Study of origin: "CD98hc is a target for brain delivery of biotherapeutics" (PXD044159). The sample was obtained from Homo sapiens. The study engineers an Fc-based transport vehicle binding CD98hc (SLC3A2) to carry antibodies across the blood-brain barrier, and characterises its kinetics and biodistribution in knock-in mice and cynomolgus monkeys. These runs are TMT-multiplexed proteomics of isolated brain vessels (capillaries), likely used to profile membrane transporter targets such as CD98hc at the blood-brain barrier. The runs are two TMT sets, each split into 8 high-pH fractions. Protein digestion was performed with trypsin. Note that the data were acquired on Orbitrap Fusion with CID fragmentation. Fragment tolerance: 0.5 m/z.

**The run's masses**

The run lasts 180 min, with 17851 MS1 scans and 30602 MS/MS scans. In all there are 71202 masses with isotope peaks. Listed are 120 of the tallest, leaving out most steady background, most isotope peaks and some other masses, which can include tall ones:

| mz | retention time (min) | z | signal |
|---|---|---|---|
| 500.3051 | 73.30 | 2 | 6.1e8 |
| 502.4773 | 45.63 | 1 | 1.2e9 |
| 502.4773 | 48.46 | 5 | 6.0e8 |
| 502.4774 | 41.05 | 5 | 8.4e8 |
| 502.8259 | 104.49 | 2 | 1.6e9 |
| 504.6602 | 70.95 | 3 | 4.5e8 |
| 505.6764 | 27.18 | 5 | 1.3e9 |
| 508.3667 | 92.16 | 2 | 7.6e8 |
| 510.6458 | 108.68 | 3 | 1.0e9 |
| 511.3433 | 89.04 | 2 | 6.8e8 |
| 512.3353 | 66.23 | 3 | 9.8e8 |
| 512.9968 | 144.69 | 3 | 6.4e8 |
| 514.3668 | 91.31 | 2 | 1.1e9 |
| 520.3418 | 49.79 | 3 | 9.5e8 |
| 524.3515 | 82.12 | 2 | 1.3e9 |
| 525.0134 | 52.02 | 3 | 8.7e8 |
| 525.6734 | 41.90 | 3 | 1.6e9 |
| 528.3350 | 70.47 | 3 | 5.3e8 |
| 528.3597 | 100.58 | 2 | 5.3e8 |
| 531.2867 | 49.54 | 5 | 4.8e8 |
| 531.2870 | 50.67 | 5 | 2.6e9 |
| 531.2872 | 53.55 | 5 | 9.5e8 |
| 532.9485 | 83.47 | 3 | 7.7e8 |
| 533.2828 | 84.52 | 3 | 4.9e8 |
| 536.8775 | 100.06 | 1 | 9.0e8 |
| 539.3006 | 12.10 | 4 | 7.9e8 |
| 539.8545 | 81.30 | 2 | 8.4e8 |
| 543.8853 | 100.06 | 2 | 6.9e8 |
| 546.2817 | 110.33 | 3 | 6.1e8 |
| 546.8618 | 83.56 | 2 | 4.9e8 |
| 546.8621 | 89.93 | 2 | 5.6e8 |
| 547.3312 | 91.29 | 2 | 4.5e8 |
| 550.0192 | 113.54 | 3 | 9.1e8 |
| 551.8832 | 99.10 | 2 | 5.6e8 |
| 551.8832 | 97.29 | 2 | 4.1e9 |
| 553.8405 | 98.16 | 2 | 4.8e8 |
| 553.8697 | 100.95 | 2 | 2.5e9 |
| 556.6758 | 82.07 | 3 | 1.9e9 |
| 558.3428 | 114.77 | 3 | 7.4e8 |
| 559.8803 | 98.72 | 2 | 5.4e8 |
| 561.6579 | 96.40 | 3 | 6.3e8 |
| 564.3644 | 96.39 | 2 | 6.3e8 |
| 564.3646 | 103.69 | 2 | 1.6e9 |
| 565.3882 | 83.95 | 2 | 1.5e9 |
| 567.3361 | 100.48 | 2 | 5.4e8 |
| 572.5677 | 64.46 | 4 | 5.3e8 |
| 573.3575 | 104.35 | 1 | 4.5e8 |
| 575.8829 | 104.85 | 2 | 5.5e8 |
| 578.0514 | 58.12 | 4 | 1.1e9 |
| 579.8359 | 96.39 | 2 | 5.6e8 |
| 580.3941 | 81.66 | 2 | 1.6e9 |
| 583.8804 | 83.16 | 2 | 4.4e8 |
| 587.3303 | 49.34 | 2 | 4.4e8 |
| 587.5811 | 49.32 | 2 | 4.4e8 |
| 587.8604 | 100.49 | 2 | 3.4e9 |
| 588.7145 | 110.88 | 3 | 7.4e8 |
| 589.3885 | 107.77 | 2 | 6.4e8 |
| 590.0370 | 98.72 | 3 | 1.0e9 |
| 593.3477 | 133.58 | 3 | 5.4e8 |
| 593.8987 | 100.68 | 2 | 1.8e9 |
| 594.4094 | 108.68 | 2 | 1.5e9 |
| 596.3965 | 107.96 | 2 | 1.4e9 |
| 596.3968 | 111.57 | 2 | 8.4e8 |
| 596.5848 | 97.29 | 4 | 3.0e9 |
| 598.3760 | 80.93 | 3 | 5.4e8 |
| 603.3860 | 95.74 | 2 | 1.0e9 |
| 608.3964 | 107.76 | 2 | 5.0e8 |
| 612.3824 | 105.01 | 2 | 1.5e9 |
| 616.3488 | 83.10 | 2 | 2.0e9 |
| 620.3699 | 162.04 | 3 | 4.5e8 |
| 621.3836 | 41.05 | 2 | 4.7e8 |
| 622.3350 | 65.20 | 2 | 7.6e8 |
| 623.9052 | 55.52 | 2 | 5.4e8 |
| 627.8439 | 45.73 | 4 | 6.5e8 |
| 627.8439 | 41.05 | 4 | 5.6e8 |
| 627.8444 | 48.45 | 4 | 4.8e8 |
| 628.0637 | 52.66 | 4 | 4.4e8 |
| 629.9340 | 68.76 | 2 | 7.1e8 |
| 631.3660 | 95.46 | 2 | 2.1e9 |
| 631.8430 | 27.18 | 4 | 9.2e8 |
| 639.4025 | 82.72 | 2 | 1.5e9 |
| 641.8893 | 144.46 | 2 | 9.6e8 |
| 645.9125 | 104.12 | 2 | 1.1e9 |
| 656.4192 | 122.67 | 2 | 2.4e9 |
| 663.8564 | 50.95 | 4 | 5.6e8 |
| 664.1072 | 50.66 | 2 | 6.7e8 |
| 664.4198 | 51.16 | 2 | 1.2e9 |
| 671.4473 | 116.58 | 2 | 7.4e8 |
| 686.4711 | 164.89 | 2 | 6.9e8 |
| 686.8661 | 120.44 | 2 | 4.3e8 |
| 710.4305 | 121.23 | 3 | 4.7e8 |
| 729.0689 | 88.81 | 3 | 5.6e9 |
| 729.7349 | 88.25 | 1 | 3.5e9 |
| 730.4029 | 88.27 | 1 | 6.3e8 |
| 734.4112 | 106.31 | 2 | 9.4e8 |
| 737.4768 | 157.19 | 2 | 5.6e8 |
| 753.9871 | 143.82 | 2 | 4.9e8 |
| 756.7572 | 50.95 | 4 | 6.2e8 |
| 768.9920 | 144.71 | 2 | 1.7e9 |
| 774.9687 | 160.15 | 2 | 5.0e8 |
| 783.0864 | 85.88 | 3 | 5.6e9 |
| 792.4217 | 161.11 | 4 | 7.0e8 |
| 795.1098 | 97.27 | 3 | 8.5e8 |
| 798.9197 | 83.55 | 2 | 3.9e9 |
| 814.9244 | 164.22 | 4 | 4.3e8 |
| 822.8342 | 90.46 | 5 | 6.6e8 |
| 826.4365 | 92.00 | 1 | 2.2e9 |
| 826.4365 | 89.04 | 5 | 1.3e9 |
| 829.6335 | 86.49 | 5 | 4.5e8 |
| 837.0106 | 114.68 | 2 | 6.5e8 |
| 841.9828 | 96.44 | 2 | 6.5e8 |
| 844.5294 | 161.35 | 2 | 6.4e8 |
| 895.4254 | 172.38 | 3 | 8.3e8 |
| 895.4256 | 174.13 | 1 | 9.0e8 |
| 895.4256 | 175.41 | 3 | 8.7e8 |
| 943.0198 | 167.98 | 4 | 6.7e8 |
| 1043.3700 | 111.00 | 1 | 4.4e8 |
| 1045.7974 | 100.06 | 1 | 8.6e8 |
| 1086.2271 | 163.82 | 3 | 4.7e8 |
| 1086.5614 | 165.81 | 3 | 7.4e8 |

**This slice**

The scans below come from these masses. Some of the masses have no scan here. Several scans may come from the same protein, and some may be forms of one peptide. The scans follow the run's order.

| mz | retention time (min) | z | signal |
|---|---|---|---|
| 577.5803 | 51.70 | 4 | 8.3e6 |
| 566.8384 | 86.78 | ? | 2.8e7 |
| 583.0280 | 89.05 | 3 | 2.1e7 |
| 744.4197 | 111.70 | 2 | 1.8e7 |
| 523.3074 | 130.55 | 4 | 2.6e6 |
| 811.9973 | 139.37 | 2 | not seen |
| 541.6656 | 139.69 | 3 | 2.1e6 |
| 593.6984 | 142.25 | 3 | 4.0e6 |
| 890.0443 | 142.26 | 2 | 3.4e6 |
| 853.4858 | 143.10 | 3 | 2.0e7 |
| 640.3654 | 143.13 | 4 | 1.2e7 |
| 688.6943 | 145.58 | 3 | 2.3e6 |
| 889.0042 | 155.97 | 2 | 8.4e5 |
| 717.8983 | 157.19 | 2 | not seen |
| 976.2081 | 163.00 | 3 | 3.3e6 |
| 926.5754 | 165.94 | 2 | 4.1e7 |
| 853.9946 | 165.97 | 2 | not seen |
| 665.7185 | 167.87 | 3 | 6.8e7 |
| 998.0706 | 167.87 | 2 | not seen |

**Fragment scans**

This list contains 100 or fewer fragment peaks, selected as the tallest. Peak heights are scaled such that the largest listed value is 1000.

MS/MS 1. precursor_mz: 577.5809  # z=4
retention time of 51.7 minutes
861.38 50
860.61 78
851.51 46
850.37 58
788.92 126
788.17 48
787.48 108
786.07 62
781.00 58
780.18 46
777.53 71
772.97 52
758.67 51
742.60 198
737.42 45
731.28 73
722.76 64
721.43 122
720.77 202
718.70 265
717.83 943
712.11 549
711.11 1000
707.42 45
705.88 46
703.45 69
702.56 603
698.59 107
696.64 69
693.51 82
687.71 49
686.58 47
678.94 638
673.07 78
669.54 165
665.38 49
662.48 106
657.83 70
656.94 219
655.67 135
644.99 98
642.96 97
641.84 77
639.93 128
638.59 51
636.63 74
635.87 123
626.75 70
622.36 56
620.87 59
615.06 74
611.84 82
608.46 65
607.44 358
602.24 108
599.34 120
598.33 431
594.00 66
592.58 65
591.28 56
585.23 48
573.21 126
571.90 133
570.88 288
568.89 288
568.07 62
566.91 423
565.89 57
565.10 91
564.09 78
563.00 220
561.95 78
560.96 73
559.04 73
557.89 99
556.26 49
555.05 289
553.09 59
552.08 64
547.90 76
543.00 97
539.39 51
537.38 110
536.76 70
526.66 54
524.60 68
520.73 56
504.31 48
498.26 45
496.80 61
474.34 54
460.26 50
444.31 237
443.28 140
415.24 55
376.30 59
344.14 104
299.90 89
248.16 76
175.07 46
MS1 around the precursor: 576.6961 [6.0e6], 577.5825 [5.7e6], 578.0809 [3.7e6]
Ions assigned: 175.07: y1, 598.33: y5, 299.90: y5^2, 611.84: y10^2, 662.48: y11^2, 711.11: y12^2, 788.92: y13^2, 655.67: y16^3, 344.14: b1, 443.28: b2, 731.28: b4, 444.31: b5^2, 607.44: b8^2, 656.94: b9^2, 720.77: b10^2, 570.88: b12^3, 678.94: b15^3, 415.24: a2, 573.21: precursor-18^4, 599.34: y5 iso1
Putative peptide: (+229.16)-NVQC(+57.02)RPTQVQLRPVQVR (prob. 0.98)

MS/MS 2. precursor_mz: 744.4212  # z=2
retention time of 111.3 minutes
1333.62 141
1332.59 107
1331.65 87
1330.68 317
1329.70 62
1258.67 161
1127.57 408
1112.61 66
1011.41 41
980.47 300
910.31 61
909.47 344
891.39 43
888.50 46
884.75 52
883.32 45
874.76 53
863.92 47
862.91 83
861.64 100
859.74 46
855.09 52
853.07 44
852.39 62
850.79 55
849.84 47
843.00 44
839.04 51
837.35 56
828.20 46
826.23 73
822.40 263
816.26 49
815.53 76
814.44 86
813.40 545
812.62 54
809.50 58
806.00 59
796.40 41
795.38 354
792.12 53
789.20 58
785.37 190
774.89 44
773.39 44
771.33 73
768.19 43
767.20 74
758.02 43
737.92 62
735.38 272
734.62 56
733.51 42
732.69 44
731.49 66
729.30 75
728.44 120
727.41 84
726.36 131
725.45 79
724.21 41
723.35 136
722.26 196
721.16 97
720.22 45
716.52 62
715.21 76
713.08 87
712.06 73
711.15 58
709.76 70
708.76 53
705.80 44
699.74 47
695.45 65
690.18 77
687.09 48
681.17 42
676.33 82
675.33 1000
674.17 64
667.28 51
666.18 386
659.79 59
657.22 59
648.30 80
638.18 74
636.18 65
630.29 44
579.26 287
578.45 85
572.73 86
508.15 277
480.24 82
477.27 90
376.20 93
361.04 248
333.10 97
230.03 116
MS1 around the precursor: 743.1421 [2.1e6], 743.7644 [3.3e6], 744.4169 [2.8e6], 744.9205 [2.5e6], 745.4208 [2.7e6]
Ions assigned: 376.20: y1, 822.40: y4, 909.47: y5, 980.47: y6, 1127.57: y7, 361.04: b1, 508.15: b2, 579.26: b3, 666.18: b4, 852.39: b5, 1112.61: b7, 891.39: y5-18, 648.30: b4-18, 333.10: a1, 480.24: a2, 735.38: precursor-18^2, 667.28: b4 iso1, 910.31: y5 iso1
Putative peptide: (+229.16)-MFASWLFK(+229.16) (prob. 0.90)

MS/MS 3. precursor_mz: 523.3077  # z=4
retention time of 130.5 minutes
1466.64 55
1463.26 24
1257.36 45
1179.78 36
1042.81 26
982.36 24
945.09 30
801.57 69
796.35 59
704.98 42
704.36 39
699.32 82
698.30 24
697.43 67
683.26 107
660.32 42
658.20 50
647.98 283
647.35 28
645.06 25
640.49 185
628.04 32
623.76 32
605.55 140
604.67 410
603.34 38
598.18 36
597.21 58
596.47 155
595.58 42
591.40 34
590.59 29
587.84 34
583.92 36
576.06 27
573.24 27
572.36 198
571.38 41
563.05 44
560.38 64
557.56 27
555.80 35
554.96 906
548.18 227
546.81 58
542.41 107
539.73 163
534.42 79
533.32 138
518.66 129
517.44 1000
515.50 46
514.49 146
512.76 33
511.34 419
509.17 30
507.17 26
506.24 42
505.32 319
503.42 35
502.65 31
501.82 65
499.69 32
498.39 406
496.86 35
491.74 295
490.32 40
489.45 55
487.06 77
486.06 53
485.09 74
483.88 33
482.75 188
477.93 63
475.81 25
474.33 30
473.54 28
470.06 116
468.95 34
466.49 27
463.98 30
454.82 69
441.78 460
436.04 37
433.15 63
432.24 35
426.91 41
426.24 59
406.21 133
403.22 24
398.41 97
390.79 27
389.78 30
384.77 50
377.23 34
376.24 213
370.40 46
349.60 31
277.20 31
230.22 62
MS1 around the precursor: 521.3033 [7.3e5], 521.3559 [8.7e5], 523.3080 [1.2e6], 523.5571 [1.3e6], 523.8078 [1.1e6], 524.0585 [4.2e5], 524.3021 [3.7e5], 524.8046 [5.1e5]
Ions assigned: 376.24: y1, 489.45: y2, 560.38: y3, 406.21: y5^2, 441.78: y6^2, 498.39: y7^2, 554.96: y8^2, 604.67: y9^2, 647.98: y10^2, 470.06: y11^3, 683.26: b7, 796.35: b8, 491.74: b10^2, 548.18: b11^2, 640.49: b13^2, 511.34: b15^3, 801.57: b16^2, 572.36: b17^3, 542.41: y3-18, 482.75: b10-18^2, 539.73: b11-18^2 or b11-17^2, 377.23: y1 iso1
Putative peptide: GHQGFGVLSVILANHAIK(+229.16) (prob. 0.99)

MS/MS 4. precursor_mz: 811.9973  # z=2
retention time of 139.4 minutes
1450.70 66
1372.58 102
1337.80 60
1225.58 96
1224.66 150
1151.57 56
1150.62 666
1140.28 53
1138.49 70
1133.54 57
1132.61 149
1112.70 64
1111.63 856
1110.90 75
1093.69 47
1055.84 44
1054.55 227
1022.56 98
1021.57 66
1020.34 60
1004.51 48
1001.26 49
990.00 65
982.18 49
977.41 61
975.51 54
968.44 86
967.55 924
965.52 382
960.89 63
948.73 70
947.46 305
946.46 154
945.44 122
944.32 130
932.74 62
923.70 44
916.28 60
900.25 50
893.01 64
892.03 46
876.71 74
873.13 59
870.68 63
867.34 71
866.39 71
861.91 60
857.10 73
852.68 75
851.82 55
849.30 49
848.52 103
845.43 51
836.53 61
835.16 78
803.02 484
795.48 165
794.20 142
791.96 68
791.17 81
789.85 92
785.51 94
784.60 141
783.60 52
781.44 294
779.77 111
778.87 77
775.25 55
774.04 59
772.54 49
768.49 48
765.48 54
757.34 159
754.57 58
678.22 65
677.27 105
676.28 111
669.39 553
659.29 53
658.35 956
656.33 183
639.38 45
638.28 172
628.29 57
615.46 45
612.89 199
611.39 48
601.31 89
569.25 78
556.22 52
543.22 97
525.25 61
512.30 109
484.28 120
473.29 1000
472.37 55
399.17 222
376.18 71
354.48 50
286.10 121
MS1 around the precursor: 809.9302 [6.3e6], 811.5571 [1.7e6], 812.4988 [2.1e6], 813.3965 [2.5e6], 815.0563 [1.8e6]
Ions assigned: 376.18: y1, 473.29: y2, 601.31: y3, 658.35: y4, 757.34: y5, 967.55: y7, 1054.55: y8, 1111.63: y9, 1224.66: y10, 612.89: y10^2, 1337.80: y11, 669.39: y11^2, 286.10: b2, 399.17: b3, 512.30: b4, 569.25: b5, 656.33: b6, 866.39: b8, 965.52: b9, 1022.56: b10, 1150.62: b11, 1093.69: y9-18, 638.28: b6-18, 848.52: b8-18, 947.46: b9-18, 1004.51: b10-18, 1132.61: b11-18, 628.29: a6, 484.28: a4 or y7^2, 803.02: precursor-18^2, 639.38: b6-18 iso1, 659.29: y4 iso1, 968.44: y7 iso1, 1112.70: y9 iso1, 1151.57: b11 iso1, 1225.58: y10 iso1
Putative peptide: WVLIGSPLVGQPK(+229.16) (prob. 0.99)

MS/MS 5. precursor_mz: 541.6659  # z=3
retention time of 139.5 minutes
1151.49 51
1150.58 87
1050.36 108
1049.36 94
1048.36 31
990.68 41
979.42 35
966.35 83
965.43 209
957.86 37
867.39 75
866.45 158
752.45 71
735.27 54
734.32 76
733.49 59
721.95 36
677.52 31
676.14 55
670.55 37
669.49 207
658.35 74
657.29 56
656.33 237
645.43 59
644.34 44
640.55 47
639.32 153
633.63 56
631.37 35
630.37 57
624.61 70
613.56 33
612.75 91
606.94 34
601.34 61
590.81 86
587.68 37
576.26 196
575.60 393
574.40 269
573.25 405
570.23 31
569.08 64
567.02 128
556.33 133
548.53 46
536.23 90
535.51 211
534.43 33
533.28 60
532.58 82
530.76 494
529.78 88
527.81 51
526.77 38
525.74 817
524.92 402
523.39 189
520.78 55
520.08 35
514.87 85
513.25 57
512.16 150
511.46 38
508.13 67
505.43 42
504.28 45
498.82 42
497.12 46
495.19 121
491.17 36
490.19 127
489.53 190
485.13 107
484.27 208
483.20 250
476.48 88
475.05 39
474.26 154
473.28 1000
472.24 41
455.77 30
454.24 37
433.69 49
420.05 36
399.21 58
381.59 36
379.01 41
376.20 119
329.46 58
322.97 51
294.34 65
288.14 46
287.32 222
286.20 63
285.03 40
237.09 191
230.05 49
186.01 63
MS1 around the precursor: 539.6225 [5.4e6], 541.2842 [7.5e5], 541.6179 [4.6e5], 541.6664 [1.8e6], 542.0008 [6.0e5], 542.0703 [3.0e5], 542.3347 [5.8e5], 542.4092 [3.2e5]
The same neutral mass as scan 4, at another charge and at about the same time. The peaks in common include that scan's b9, b11, y1, y2, y3, y4, y10^2 and y11^2.
Ions assigned: 376.20: y1, 473.28: y2, 237.09: y2^2, 601.34: y3, 658.35: y4, 527.81: y8^2, 556.33: y9^2, 612.75: y10^2, 669.49: y11^2, 286.20: b2, 399.21: b3, 656.33: b6, 866.45: b8, 433.69: b8^2, 965.43: b9, 483.20: b9^2, 1150.58: b11, 575.60: b11^2, 567.02: b11-18^2, 512.16: b4 or b10^2, 474.26: y2 iso1, 657.29: b6 iso1, 867.39: b8 iso1, 966.35: b9 iso1, 1151.49: b11 iso1
Putative peptide: WVLIGSPLVGQPK(+229.16) (prob. 0.99)

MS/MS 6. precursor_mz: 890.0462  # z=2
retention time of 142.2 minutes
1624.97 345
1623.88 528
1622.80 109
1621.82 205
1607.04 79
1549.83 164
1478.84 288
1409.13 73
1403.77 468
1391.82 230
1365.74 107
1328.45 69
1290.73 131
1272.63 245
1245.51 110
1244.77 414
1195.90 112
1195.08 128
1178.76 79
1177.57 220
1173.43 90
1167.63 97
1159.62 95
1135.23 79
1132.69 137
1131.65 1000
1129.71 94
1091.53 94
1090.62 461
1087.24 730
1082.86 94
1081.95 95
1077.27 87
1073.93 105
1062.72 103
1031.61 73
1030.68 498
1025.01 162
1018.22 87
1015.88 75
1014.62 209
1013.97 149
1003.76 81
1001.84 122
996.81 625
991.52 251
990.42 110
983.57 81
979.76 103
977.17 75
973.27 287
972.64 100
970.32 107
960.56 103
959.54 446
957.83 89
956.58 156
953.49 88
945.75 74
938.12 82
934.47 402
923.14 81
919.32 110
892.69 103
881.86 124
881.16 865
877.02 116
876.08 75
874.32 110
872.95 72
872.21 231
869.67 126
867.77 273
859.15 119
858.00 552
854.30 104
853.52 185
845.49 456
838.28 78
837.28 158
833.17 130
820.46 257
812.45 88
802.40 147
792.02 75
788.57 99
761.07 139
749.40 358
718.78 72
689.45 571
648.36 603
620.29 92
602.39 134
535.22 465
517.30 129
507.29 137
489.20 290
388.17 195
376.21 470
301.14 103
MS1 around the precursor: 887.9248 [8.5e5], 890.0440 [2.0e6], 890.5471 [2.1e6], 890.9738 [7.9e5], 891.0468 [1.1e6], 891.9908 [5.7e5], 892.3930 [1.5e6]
Ions assigned: 376.21: y1, 489.20: y2, 602.39: y3, 689.45: y4, 788.57: y5, 845.49: y6, 959.54: y7, 1030.68: y8, 1131.65: y9, 1244.77: y10, 1391.82: y11, 1478.84: y12, 301.14: b1, 388.17: b2, 535.22: b3, 648.36: b4, 749.40: b5, 820.46: b6, 934.47: b7, 991.52: b8, 1090.62: b9, 1177.57: b10, 1290.73: b11, 1403.77: b12, 517.30: b3-18, 802.40: b6-18, 1159.62: b10-18, 1272.63: b11-18, 507.29: a3, 620.29: a4, 881.16: precursor-18^2, 960.56: y7 iso1, 1031.61: y8 iso1, 1091.53: b9 iso1, 1132.69: y9 iso1, 1178.76: b10 iso1
Putative peptide: (+229.16)-ASFITANGVSLLK(+229.16) (prob. 0.99)

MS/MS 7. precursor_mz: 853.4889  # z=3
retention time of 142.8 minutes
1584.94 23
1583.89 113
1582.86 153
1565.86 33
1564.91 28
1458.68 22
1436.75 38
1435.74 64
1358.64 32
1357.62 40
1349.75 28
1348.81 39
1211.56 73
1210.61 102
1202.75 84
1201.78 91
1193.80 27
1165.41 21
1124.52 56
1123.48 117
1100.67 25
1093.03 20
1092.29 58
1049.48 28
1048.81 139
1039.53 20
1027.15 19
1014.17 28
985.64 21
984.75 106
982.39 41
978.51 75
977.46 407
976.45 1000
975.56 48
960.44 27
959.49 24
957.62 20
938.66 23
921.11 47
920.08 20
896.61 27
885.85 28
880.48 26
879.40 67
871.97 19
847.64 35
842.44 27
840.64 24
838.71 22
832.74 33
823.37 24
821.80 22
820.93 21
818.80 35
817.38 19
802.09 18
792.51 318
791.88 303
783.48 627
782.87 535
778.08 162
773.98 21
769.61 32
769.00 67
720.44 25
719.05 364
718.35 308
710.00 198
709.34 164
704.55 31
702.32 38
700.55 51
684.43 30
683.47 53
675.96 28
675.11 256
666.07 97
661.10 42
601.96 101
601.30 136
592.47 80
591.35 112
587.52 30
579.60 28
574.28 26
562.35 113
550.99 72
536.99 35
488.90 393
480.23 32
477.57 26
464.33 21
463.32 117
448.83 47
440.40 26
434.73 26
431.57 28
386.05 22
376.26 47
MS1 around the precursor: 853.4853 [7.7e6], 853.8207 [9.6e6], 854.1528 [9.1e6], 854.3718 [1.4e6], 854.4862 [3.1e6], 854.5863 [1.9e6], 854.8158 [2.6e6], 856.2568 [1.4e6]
Ions assigned: 376.26: y1, 463.32: y2, 591.35: y3, 879.40: y5, 976.45: y6, 488.90: y6^2, 1123.48: y7, 562.35: y7^2, 1210.61: y8, 1357.62: y9, 1458.68: y10, 587.52: b1, 700.55: b2, 896.61: b4, 1100.67: b6, 1201.78: b7, 601.30: b7^2, 1348.81: b8, 675.11: b8^2, 1435.74: b9, 718.35: b9^2, 1582.86: b10, 791.88: b10^2, 840.64: b11^2, 984.75: b13^2, 1048.81: b14^2, 1092.29: b15^2, 683.47: b2-17, 666.07: b8-18^2, 709.34: b9-18^2, 782.87: b10-18^2, 769.61: a3, 464.33: y2 iso1, 684.43: b2-17 iso1, 880.48: y5 iso1, 977.46: y6 iso1, 1124.52: y7 iso1, 1202.75: b7 iso1, 1211.56: y8 iso1, 1349.75: b8 iso1, 1358.64: y9 iso1, 1436.75: b9 iso1, 1583.89: b10 iso1
Putative peptide: (+229.16)-K(+229.16)LPVGFTFSFPC(+57.02)QQSK(+229.16) (prob. 0.99)

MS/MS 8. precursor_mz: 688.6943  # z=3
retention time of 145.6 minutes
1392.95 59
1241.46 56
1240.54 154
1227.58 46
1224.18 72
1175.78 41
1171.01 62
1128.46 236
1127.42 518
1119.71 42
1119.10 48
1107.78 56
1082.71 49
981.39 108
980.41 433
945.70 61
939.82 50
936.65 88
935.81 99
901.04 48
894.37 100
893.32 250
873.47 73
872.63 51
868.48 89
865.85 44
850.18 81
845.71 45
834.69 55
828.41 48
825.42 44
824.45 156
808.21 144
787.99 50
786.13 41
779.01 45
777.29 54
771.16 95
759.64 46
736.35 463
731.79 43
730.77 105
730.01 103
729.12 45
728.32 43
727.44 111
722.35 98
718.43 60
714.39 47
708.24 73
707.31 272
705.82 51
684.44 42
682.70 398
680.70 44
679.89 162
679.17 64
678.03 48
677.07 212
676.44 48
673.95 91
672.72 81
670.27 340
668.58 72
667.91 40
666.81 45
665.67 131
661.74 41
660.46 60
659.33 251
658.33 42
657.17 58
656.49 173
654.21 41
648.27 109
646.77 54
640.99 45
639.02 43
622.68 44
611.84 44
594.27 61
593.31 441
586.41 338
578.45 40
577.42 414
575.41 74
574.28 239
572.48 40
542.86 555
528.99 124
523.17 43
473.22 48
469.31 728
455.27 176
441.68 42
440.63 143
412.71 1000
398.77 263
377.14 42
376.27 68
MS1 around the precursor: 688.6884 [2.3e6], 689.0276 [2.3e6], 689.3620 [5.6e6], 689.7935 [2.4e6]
Ions assigned: 593.31: y5, 707.31: y6, 893.32: y7, 980.41: y8, 1127.42: y9, 1240.54: y10, 574.28: b3, 824.45: b5, 412.71: b5^2, 469.31: b6^2, 542.86: b7^2, 586.41: b8^2, 736.35: b10^2, 828.41: b12^2, 577.42: b8-18^2, 727.44: b10-18^2, 659.33: a4, 682.70: precursor-18^3, 575.41: b3 iso1, 594.27: y5 iso1, 708.24: y6 iso1, 825.42: b5 iso1, 894.37: y7 iso1, 981.39: y8 iso1, 1128.46: y9 iso1, 1241.46: y10 iso1
Putative peptide: (+229.16)-TWGLHLFSWNPSYAR (prob. 0.99)

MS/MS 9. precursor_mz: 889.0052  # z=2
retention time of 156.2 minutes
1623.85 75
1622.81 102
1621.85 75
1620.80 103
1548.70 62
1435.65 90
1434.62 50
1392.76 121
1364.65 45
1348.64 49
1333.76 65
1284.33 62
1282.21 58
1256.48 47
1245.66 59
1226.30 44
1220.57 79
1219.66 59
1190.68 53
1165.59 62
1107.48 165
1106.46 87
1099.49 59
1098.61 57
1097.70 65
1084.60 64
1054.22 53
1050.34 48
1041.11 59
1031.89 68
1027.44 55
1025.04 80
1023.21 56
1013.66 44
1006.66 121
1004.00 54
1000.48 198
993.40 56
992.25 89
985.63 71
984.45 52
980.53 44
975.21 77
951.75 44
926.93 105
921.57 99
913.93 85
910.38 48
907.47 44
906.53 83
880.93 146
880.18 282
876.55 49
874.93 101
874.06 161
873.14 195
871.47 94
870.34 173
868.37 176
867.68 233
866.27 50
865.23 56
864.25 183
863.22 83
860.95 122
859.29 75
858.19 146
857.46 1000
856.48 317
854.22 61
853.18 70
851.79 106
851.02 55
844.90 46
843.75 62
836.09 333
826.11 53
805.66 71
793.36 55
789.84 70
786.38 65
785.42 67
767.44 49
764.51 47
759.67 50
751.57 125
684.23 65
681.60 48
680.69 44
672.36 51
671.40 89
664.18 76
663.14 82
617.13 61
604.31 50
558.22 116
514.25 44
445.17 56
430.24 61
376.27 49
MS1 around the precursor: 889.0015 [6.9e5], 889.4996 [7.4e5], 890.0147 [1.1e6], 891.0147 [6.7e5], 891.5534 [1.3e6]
Ions assigned: 793.36: y6, 864.25: y7, 1106.46: y10, 1219.66: y11, 445.17: b2, 558.22: b3, 671.40: b4, 785.42: b5, 984.45: b8, 1097.70: b9, 767.44: b5-18, 880.18: precursor-18^2, 672.36: b4 iso1, 865.23: y7 iso1, 1098.61: b9 iso1
Putative peptide: (+229.16)-NTLLNGAAIFFPNR (prob. 0.90)

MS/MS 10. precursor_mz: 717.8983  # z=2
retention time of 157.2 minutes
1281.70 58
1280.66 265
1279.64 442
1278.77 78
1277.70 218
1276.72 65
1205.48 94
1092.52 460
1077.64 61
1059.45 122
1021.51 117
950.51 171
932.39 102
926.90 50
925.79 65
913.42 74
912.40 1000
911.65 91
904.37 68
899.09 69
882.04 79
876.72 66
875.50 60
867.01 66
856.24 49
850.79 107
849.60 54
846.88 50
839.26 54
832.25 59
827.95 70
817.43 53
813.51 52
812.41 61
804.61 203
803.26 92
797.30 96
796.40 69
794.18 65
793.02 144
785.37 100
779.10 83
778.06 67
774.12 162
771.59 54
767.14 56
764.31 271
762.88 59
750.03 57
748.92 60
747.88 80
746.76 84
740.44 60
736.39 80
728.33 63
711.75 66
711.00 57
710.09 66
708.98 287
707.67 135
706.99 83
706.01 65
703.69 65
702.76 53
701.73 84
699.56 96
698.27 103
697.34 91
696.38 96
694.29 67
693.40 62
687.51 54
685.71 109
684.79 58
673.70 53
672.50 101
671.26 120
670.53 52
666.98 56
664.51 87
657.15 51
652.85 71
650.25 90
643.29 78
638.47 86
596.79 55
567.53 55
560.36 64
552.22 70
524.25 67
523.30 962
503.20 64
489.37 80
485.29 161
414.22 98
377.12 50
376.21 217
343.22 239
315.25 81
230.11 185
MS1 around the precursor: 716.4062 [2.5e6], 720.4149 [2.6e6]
Ions assigned: 376.21: y1, 523.30: y2, 638.47: y3, 785.37: y4, 932.39: y5, 1092.52: y6, 343.22: b1, 503.20: b2, 650.25: b3, 797.30: b4, 912.40: b5, 1059.45: b6, 485.29: b2-18, 315.25: a1, 708.98: precursor-18^2, 377.12: y1 iso1, 524.25: y2 iso1, 913.42: b5 iso1
Putative peptide: (+229.16)-IC(+57.02)FFDFK(+229.16) (prob. 0.99)

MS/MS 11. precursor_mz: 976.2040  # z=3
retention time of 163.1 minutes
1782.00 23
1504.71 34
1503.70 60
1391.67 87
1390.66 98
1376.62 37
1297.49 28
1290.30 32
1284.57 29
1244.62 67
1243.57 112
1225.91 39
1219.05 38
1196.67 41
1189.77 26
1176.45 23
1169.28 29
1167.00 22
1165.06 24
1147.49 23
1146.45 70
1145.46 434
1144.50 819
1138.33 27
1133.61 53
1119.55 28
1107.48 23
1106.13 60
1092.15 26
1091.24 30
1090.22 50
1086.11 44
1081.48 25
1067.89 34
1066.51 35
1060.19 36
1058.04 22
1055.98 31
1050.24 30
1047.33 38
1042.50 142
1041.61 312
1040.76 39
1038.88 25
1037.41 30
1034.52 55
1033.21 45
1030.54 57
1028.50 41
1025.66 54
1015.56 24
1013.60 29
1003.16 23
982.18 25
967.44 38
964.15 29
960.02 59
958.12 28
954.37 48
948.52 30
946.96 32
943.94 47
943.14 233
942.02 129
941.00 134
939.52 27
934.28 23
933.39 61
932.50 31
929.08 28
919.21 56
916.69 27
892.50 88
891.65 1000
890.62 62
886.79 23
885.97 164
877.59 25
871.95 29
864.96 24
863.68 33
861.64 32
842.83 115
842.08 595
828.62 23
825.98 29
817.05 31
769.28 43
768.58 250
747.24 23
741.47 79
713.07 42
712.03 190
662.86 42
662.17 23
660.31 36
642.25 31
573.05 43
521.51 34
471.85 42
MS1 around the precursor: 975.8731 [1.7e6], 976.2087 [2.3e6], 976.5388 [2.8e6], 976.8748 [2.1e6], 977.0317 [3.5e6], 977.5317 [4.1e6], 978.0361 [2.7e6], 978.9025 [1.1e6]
Ions assigned: 660.31: y6, 932.50: y9, 1144.50: y11, 1243.57: y12, 1390.66: y13, 1503.70: y14, 943.14: y18^2, 1041.61: b7, 712.03: b11^2, 768.58: b12^2, 842.08: b13^2, 1782.00: b14, 891.65: b14^2, 1133.61: b19^2, 1042.50: b7 iso1, 1145.46: y11 iso1, 1244.62: y12 iso1, 1391.67: y13 iso1, 1504.71: y14 iso1
Putative peptide: (+229.16)-LFTHTIVPGQVLFVPDANSPSSTLR via the M+1 peak (prob. 0.90)

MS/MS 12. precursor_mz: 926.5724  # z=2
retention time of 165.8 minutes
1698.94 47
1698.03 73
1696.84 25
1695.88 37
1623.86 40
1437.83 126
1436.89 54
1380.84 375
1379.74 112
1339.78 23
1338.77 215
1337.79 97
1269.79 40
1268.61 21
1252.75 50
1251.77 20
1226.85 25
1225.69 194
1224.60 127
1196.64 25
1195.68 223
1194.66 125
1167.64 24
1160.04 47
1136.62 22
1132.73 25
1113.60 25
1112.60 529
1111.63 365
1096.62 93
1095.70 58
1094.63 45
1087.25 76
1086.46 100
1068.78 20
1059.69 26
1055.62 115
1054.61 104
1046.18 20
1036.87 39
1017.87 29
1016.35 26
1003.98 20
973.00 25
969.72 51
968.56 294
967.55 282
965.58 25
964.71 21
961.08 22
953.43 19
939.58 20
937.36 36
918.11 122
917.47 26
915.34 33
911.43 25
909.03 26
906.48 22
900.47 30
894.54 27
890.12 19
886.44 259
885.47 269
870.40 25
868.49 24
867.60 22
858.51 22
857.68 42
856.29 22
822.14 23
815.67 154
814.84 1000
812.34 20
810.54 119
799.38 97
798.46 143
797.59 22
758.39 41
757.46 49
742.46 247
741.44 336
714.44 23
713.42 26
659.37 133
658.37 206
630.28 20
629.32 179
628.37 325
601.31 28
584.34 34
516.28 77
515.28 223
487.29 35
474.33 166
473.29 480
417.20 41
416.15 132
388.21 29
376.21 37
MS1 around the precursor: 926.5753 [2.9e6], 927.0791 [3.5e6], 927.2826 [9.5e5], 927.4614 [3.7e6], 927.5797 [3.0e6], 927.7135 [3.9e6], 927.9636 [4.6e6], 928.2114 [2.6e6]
Against scan 4, this peptide measures about 229.15 Da heavier. Shared peaks include that scan's y3, y4, y5, y7, y8, y9, y10 and y11. Shifted by that mass: scan 4's b2 to 515.28, b3 to 628.37, b4 to 741.44, b5 to 798.46, b6 to 885.47.
Ions assigned: 376.21: y1, 473.29: y2, 601.31: y3, 658.37: y4, 757.46: y5, 967.55: y7, 1054.61: y8, 1111.63: y9, 1224.60: y10, 1337.79: y11, 1436.89: y12, 416.15: b1, 515.28: b2, 628.37: b3, 741.44: b4, 798.46: b5, 885.47: b6, 1095.70: b8, 1194.66: b9, 1251.77: b10, 1379.74: b11, 584.34: y3-17, 1094.63: y9-17, 867.60: b6-18, 388.21: a1, 487.29: a2, 713.42: a4, 417.20: b1 iso1, 474.33: y2 iso1, 516.28: b2 iso1
Putative peptide: (+229.16)-WVLIGSPLVGQPK(+229.16) (prob. 0.99)

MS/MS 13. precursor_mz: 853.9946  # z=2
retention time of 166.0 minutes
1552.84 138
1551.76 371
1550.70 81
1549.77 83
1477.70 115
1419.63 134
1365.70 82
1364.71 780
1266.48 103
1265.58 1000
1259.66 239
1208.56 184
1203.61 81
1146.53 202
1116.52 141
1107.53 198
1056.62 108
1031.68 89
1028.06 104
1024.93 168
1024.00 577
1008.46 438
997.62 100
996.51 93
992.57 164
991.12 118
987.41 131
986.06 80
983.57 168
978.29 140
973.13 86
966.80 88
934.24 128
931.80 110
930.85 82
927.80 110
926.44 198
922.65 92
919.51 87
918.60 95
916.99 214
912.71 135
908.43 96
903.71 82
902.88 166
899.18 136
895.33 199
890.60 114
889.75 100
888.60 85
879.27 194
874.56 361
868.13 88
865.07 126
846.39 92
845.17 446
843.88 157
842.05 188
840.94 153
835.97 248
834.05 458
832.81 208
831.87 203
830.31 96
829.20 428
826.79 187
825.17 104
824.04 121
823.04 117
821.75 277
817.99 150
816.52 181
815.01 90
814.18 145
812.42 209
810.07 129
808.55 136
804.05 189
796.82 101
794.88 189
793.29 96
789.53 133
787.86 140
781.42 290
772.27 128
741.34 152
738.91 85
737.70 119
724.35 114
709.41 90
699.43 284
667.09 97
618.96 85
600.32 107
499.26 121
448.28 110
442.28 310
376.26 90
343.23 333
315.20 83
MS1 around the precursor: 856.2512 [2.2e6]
Ions assigned: 724.35: y5, 781.42: y6, 895.33: y7, 1008.46: y8, 1107.53: y9, 1208.56: y10, 1265.58: y11, 1364.71: y12, 343.23: b1, 442.28: b2, 499.26: b3, 600.32: b4, 699.43: b5, 812.42: b6, 926.44: b7, 983.57: b8, 1146.53: b9, 1259.66: b10, 1419.63: b11, 908.43: b7-18, 315.20: a1, 448.28: y3 or y7^2, 845.17: precursor-18^2, 1266.48: y11 iso1, 1365.70: y12 iso1
Putative peptide: (+229.16)-LVGTVLNGYLC(+57.02)LR (prob. 0.99)

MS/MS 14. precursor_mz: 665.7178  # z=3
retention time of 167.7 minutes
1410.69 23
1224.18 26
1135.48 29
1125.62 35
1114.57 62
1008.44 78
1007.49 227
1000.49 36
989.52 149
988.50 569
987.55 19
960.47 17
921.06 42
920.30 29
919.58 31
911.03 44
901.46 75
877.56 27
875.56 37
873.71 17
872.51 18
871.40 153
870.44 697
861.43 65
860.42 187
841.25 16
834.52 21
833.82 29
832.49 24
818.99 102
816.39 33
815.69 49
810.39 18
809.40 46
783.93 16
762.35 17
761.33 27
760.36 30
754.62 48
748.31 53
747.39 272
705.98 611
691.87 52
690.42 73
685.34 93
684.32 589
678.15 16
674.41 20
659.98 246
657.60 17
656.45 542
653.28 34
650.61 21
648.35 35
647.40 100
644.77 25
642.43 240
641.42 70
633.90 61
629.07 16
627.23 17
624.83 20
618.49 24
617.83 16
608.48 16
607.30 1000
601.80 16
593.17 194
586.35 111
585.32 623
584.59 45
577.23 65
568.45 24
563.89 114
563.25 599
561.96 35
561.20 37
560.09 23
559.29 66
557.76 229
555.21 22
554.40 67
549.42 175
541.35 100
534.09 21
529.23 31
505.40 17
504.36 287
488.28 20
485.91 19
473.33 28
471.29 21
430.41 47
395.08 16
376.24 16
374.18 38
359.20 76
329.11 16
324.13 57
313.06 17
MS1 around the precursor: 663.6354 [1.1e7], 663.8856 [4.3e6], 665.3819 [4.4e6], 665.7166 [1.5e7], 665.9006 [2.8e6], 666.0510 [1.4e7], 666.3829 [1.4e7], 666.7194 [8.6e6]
Ions assigned: 359.20: y3, 585.32: y5, 684.32: y6, 870.44: y7, 1007.49: y8, 504.36: y8^2, 1135.48: y9, 568.45: y9^2, 624.83: y10^2, 653.28: y11^2, 833.82: y14^2, 577.23: b3, 690.42: b4, 747.39: b5, 860.42: b6, 988.50: b7, 1125.62: b8, 563.25: b8^2, 656.45: b9^2, 1410.69: b10, 705.98: b10^2, 818.99: b12^2, 875.56: b13^2, 911.03: b14^2, 647.40: b9-18^2, 549.42: a3, 832.49: a6, 659.98: precursor-18^3, 586.35: y5 iso1, 685.34: y6 iso1, 748.31: b5 iso1, 861.43: b6 iso1, 871.40: y7 iso1, 989.52: b7 iso1, 1008.44: y8 iso1
Putative peptide: (+229.16)-VTFLGLQHWVPELAR (prob. 0.99)

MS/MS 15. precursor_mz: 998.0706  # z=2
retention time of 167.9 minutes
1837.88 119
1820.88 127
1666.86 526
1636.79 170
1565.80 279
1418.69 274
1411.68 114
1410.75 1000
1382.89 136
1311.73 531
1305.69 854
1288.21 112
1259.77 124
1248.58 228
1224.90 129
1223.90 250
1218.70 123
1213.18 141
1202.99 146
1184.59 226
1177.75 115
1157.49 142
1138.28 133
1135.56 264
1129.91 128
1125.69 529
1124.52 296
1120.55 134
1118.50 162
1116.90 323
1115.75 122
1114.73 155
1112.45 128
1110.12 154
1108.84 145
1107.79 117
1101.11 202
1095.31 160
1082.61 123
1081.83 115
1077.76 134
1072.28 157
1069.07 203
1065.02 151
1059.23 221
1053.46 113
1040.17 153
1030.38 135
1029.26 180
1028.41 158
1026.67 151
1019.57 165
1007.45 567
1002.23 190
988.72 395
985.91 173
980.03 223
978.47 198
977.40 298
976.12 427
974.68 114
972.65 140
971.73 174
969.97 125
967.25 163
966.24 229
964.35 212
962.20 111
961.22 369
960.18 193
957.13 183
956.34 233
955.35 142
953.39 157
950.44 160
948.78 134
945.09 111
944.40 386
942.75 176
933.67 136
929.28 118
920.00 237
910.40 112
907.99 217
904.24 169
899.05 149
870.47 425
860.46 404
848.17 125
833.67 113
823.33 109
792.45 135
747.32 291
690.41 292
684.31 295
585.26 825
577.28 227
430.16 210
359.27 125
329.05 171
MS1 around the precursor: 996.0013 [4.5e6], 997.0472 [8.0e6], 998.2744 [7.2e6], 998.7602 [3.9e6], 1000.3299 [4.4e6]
The same neutral mass as scan 14, in a different charge state and at about the same time. The peaks in common include that scan's b8, b10, y3, y5, y6, y7, y8 and y9.
Ions assigned: 359.27: y3, 585.26: y5, 684.31: y6, 870.47: y7, 1007.45: y8, 1135.56: y9, 1248.58: y10, 1305.69: y11, 1418.69: y12, 1565.80: y13, 1666.86: y14, 329.05: b1, 430.16: b2, 577.28: b3, 690.41: b4, 747.32: b5, 860.46: b6, 1125.69: b8, 1311.73: b9, 1410.75: b10, 1636.79: b12, 1820.88: b14, 1118.50: y9-17, 1411.68: b10 iso1
Putative peptide: (+229.16)-VTFLGLQHWVPELAR (prob. 0.99)

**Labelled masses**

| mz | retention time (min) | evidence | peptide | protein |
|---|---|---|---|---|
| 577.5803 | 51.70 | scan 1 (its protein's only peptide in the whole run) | (+229.16)-NVQC(+57.02)RPTQVQLRPVQVR | PDGFB (rests on one peptide) |
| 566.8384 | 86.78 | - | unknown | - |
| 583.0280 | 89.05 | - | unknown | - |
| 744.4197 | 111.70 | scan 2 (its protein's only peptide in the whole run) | (+229.16)-MFASWLFK(+229.16) | RALGAPA2 (rests on one peptide) |
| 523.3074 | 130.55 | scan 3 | GHQGFGVLSVILANHAIK(+229.16) | UBR4 |
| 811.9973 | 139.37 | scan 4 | WVLIGSPLVGQPK(+229.16) | ITGA1 |
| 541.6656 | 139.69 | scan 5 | WVLIGSPLVGQPK(+229.16) | ITGA1 |
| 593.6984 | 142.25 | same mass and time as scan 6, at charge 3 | (+229.16)-ASFITANGVSLLK(+229.16) | UNC45A |
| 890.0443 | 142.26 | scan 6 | (+229.16)-ASFITANGVSLLK(+229.16) | UNC45A |
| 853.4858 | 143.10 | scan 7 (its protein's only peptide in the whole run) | (+229.16)-K(+229.16)LPVGFTFSFPC(+57.02)QQSK(+229.16) | HK1 (rests on one peptide) |
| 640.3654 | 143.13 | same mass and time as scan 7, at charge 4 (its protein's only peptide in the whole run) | (+229.16)-K(+229.16)LPVGFTFSFPC(+57.02)QQSK(+229.16) | HK1 (rests on one peptide) |
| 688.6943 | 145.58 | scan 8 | (+229.16)-TWGLHLFSWNPSYAR | MFGE8 |
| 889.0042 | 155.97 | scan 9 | (+229.16)-NTLLNGAAIFFPNR | ZZEF1 |
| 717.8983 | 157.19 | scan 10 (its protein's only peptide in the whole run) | (+229.16)-IC(+57.02)FFDFK(+229.16) | TM7SF2 (rests on one peptide) |
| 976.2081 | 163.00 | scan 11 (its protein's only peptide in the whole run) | (+229.16)-LFTHTIVPGQVLFVPDANSPSSTLR via the M+1 peak | NCOA7 (rests on one peptide) |
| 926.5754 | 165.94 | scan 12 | (+229.16)-WVLIGSPLVGQPK(+229.16) | ITGA1 |
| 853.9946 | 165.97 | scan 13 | (+229.16)-LVGTVLNGYLC(+57.02)LR | UBR4 |
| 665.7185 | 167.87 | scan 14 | (+229.16)-VTFLGLQHWVPELAR | MFGE8 |
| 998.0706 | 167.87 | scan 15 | (+229.16)-VTFLGLQHWVPELAR | MFGE8 |

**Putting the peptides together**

- Scans 3 and 13: 2 peptides of E3 ubiquitin-protein ligase UBR4 (UBR4, Q5T4S7). These scans cover residues 465-482 and 4262-4274 of its 5183 residues.
- Scans 8, 14 and 15: 2 peptides of Lactadherin (MFGE8, Q08431). These scans cover residues 93-107 and 254-268 of its 387 residues.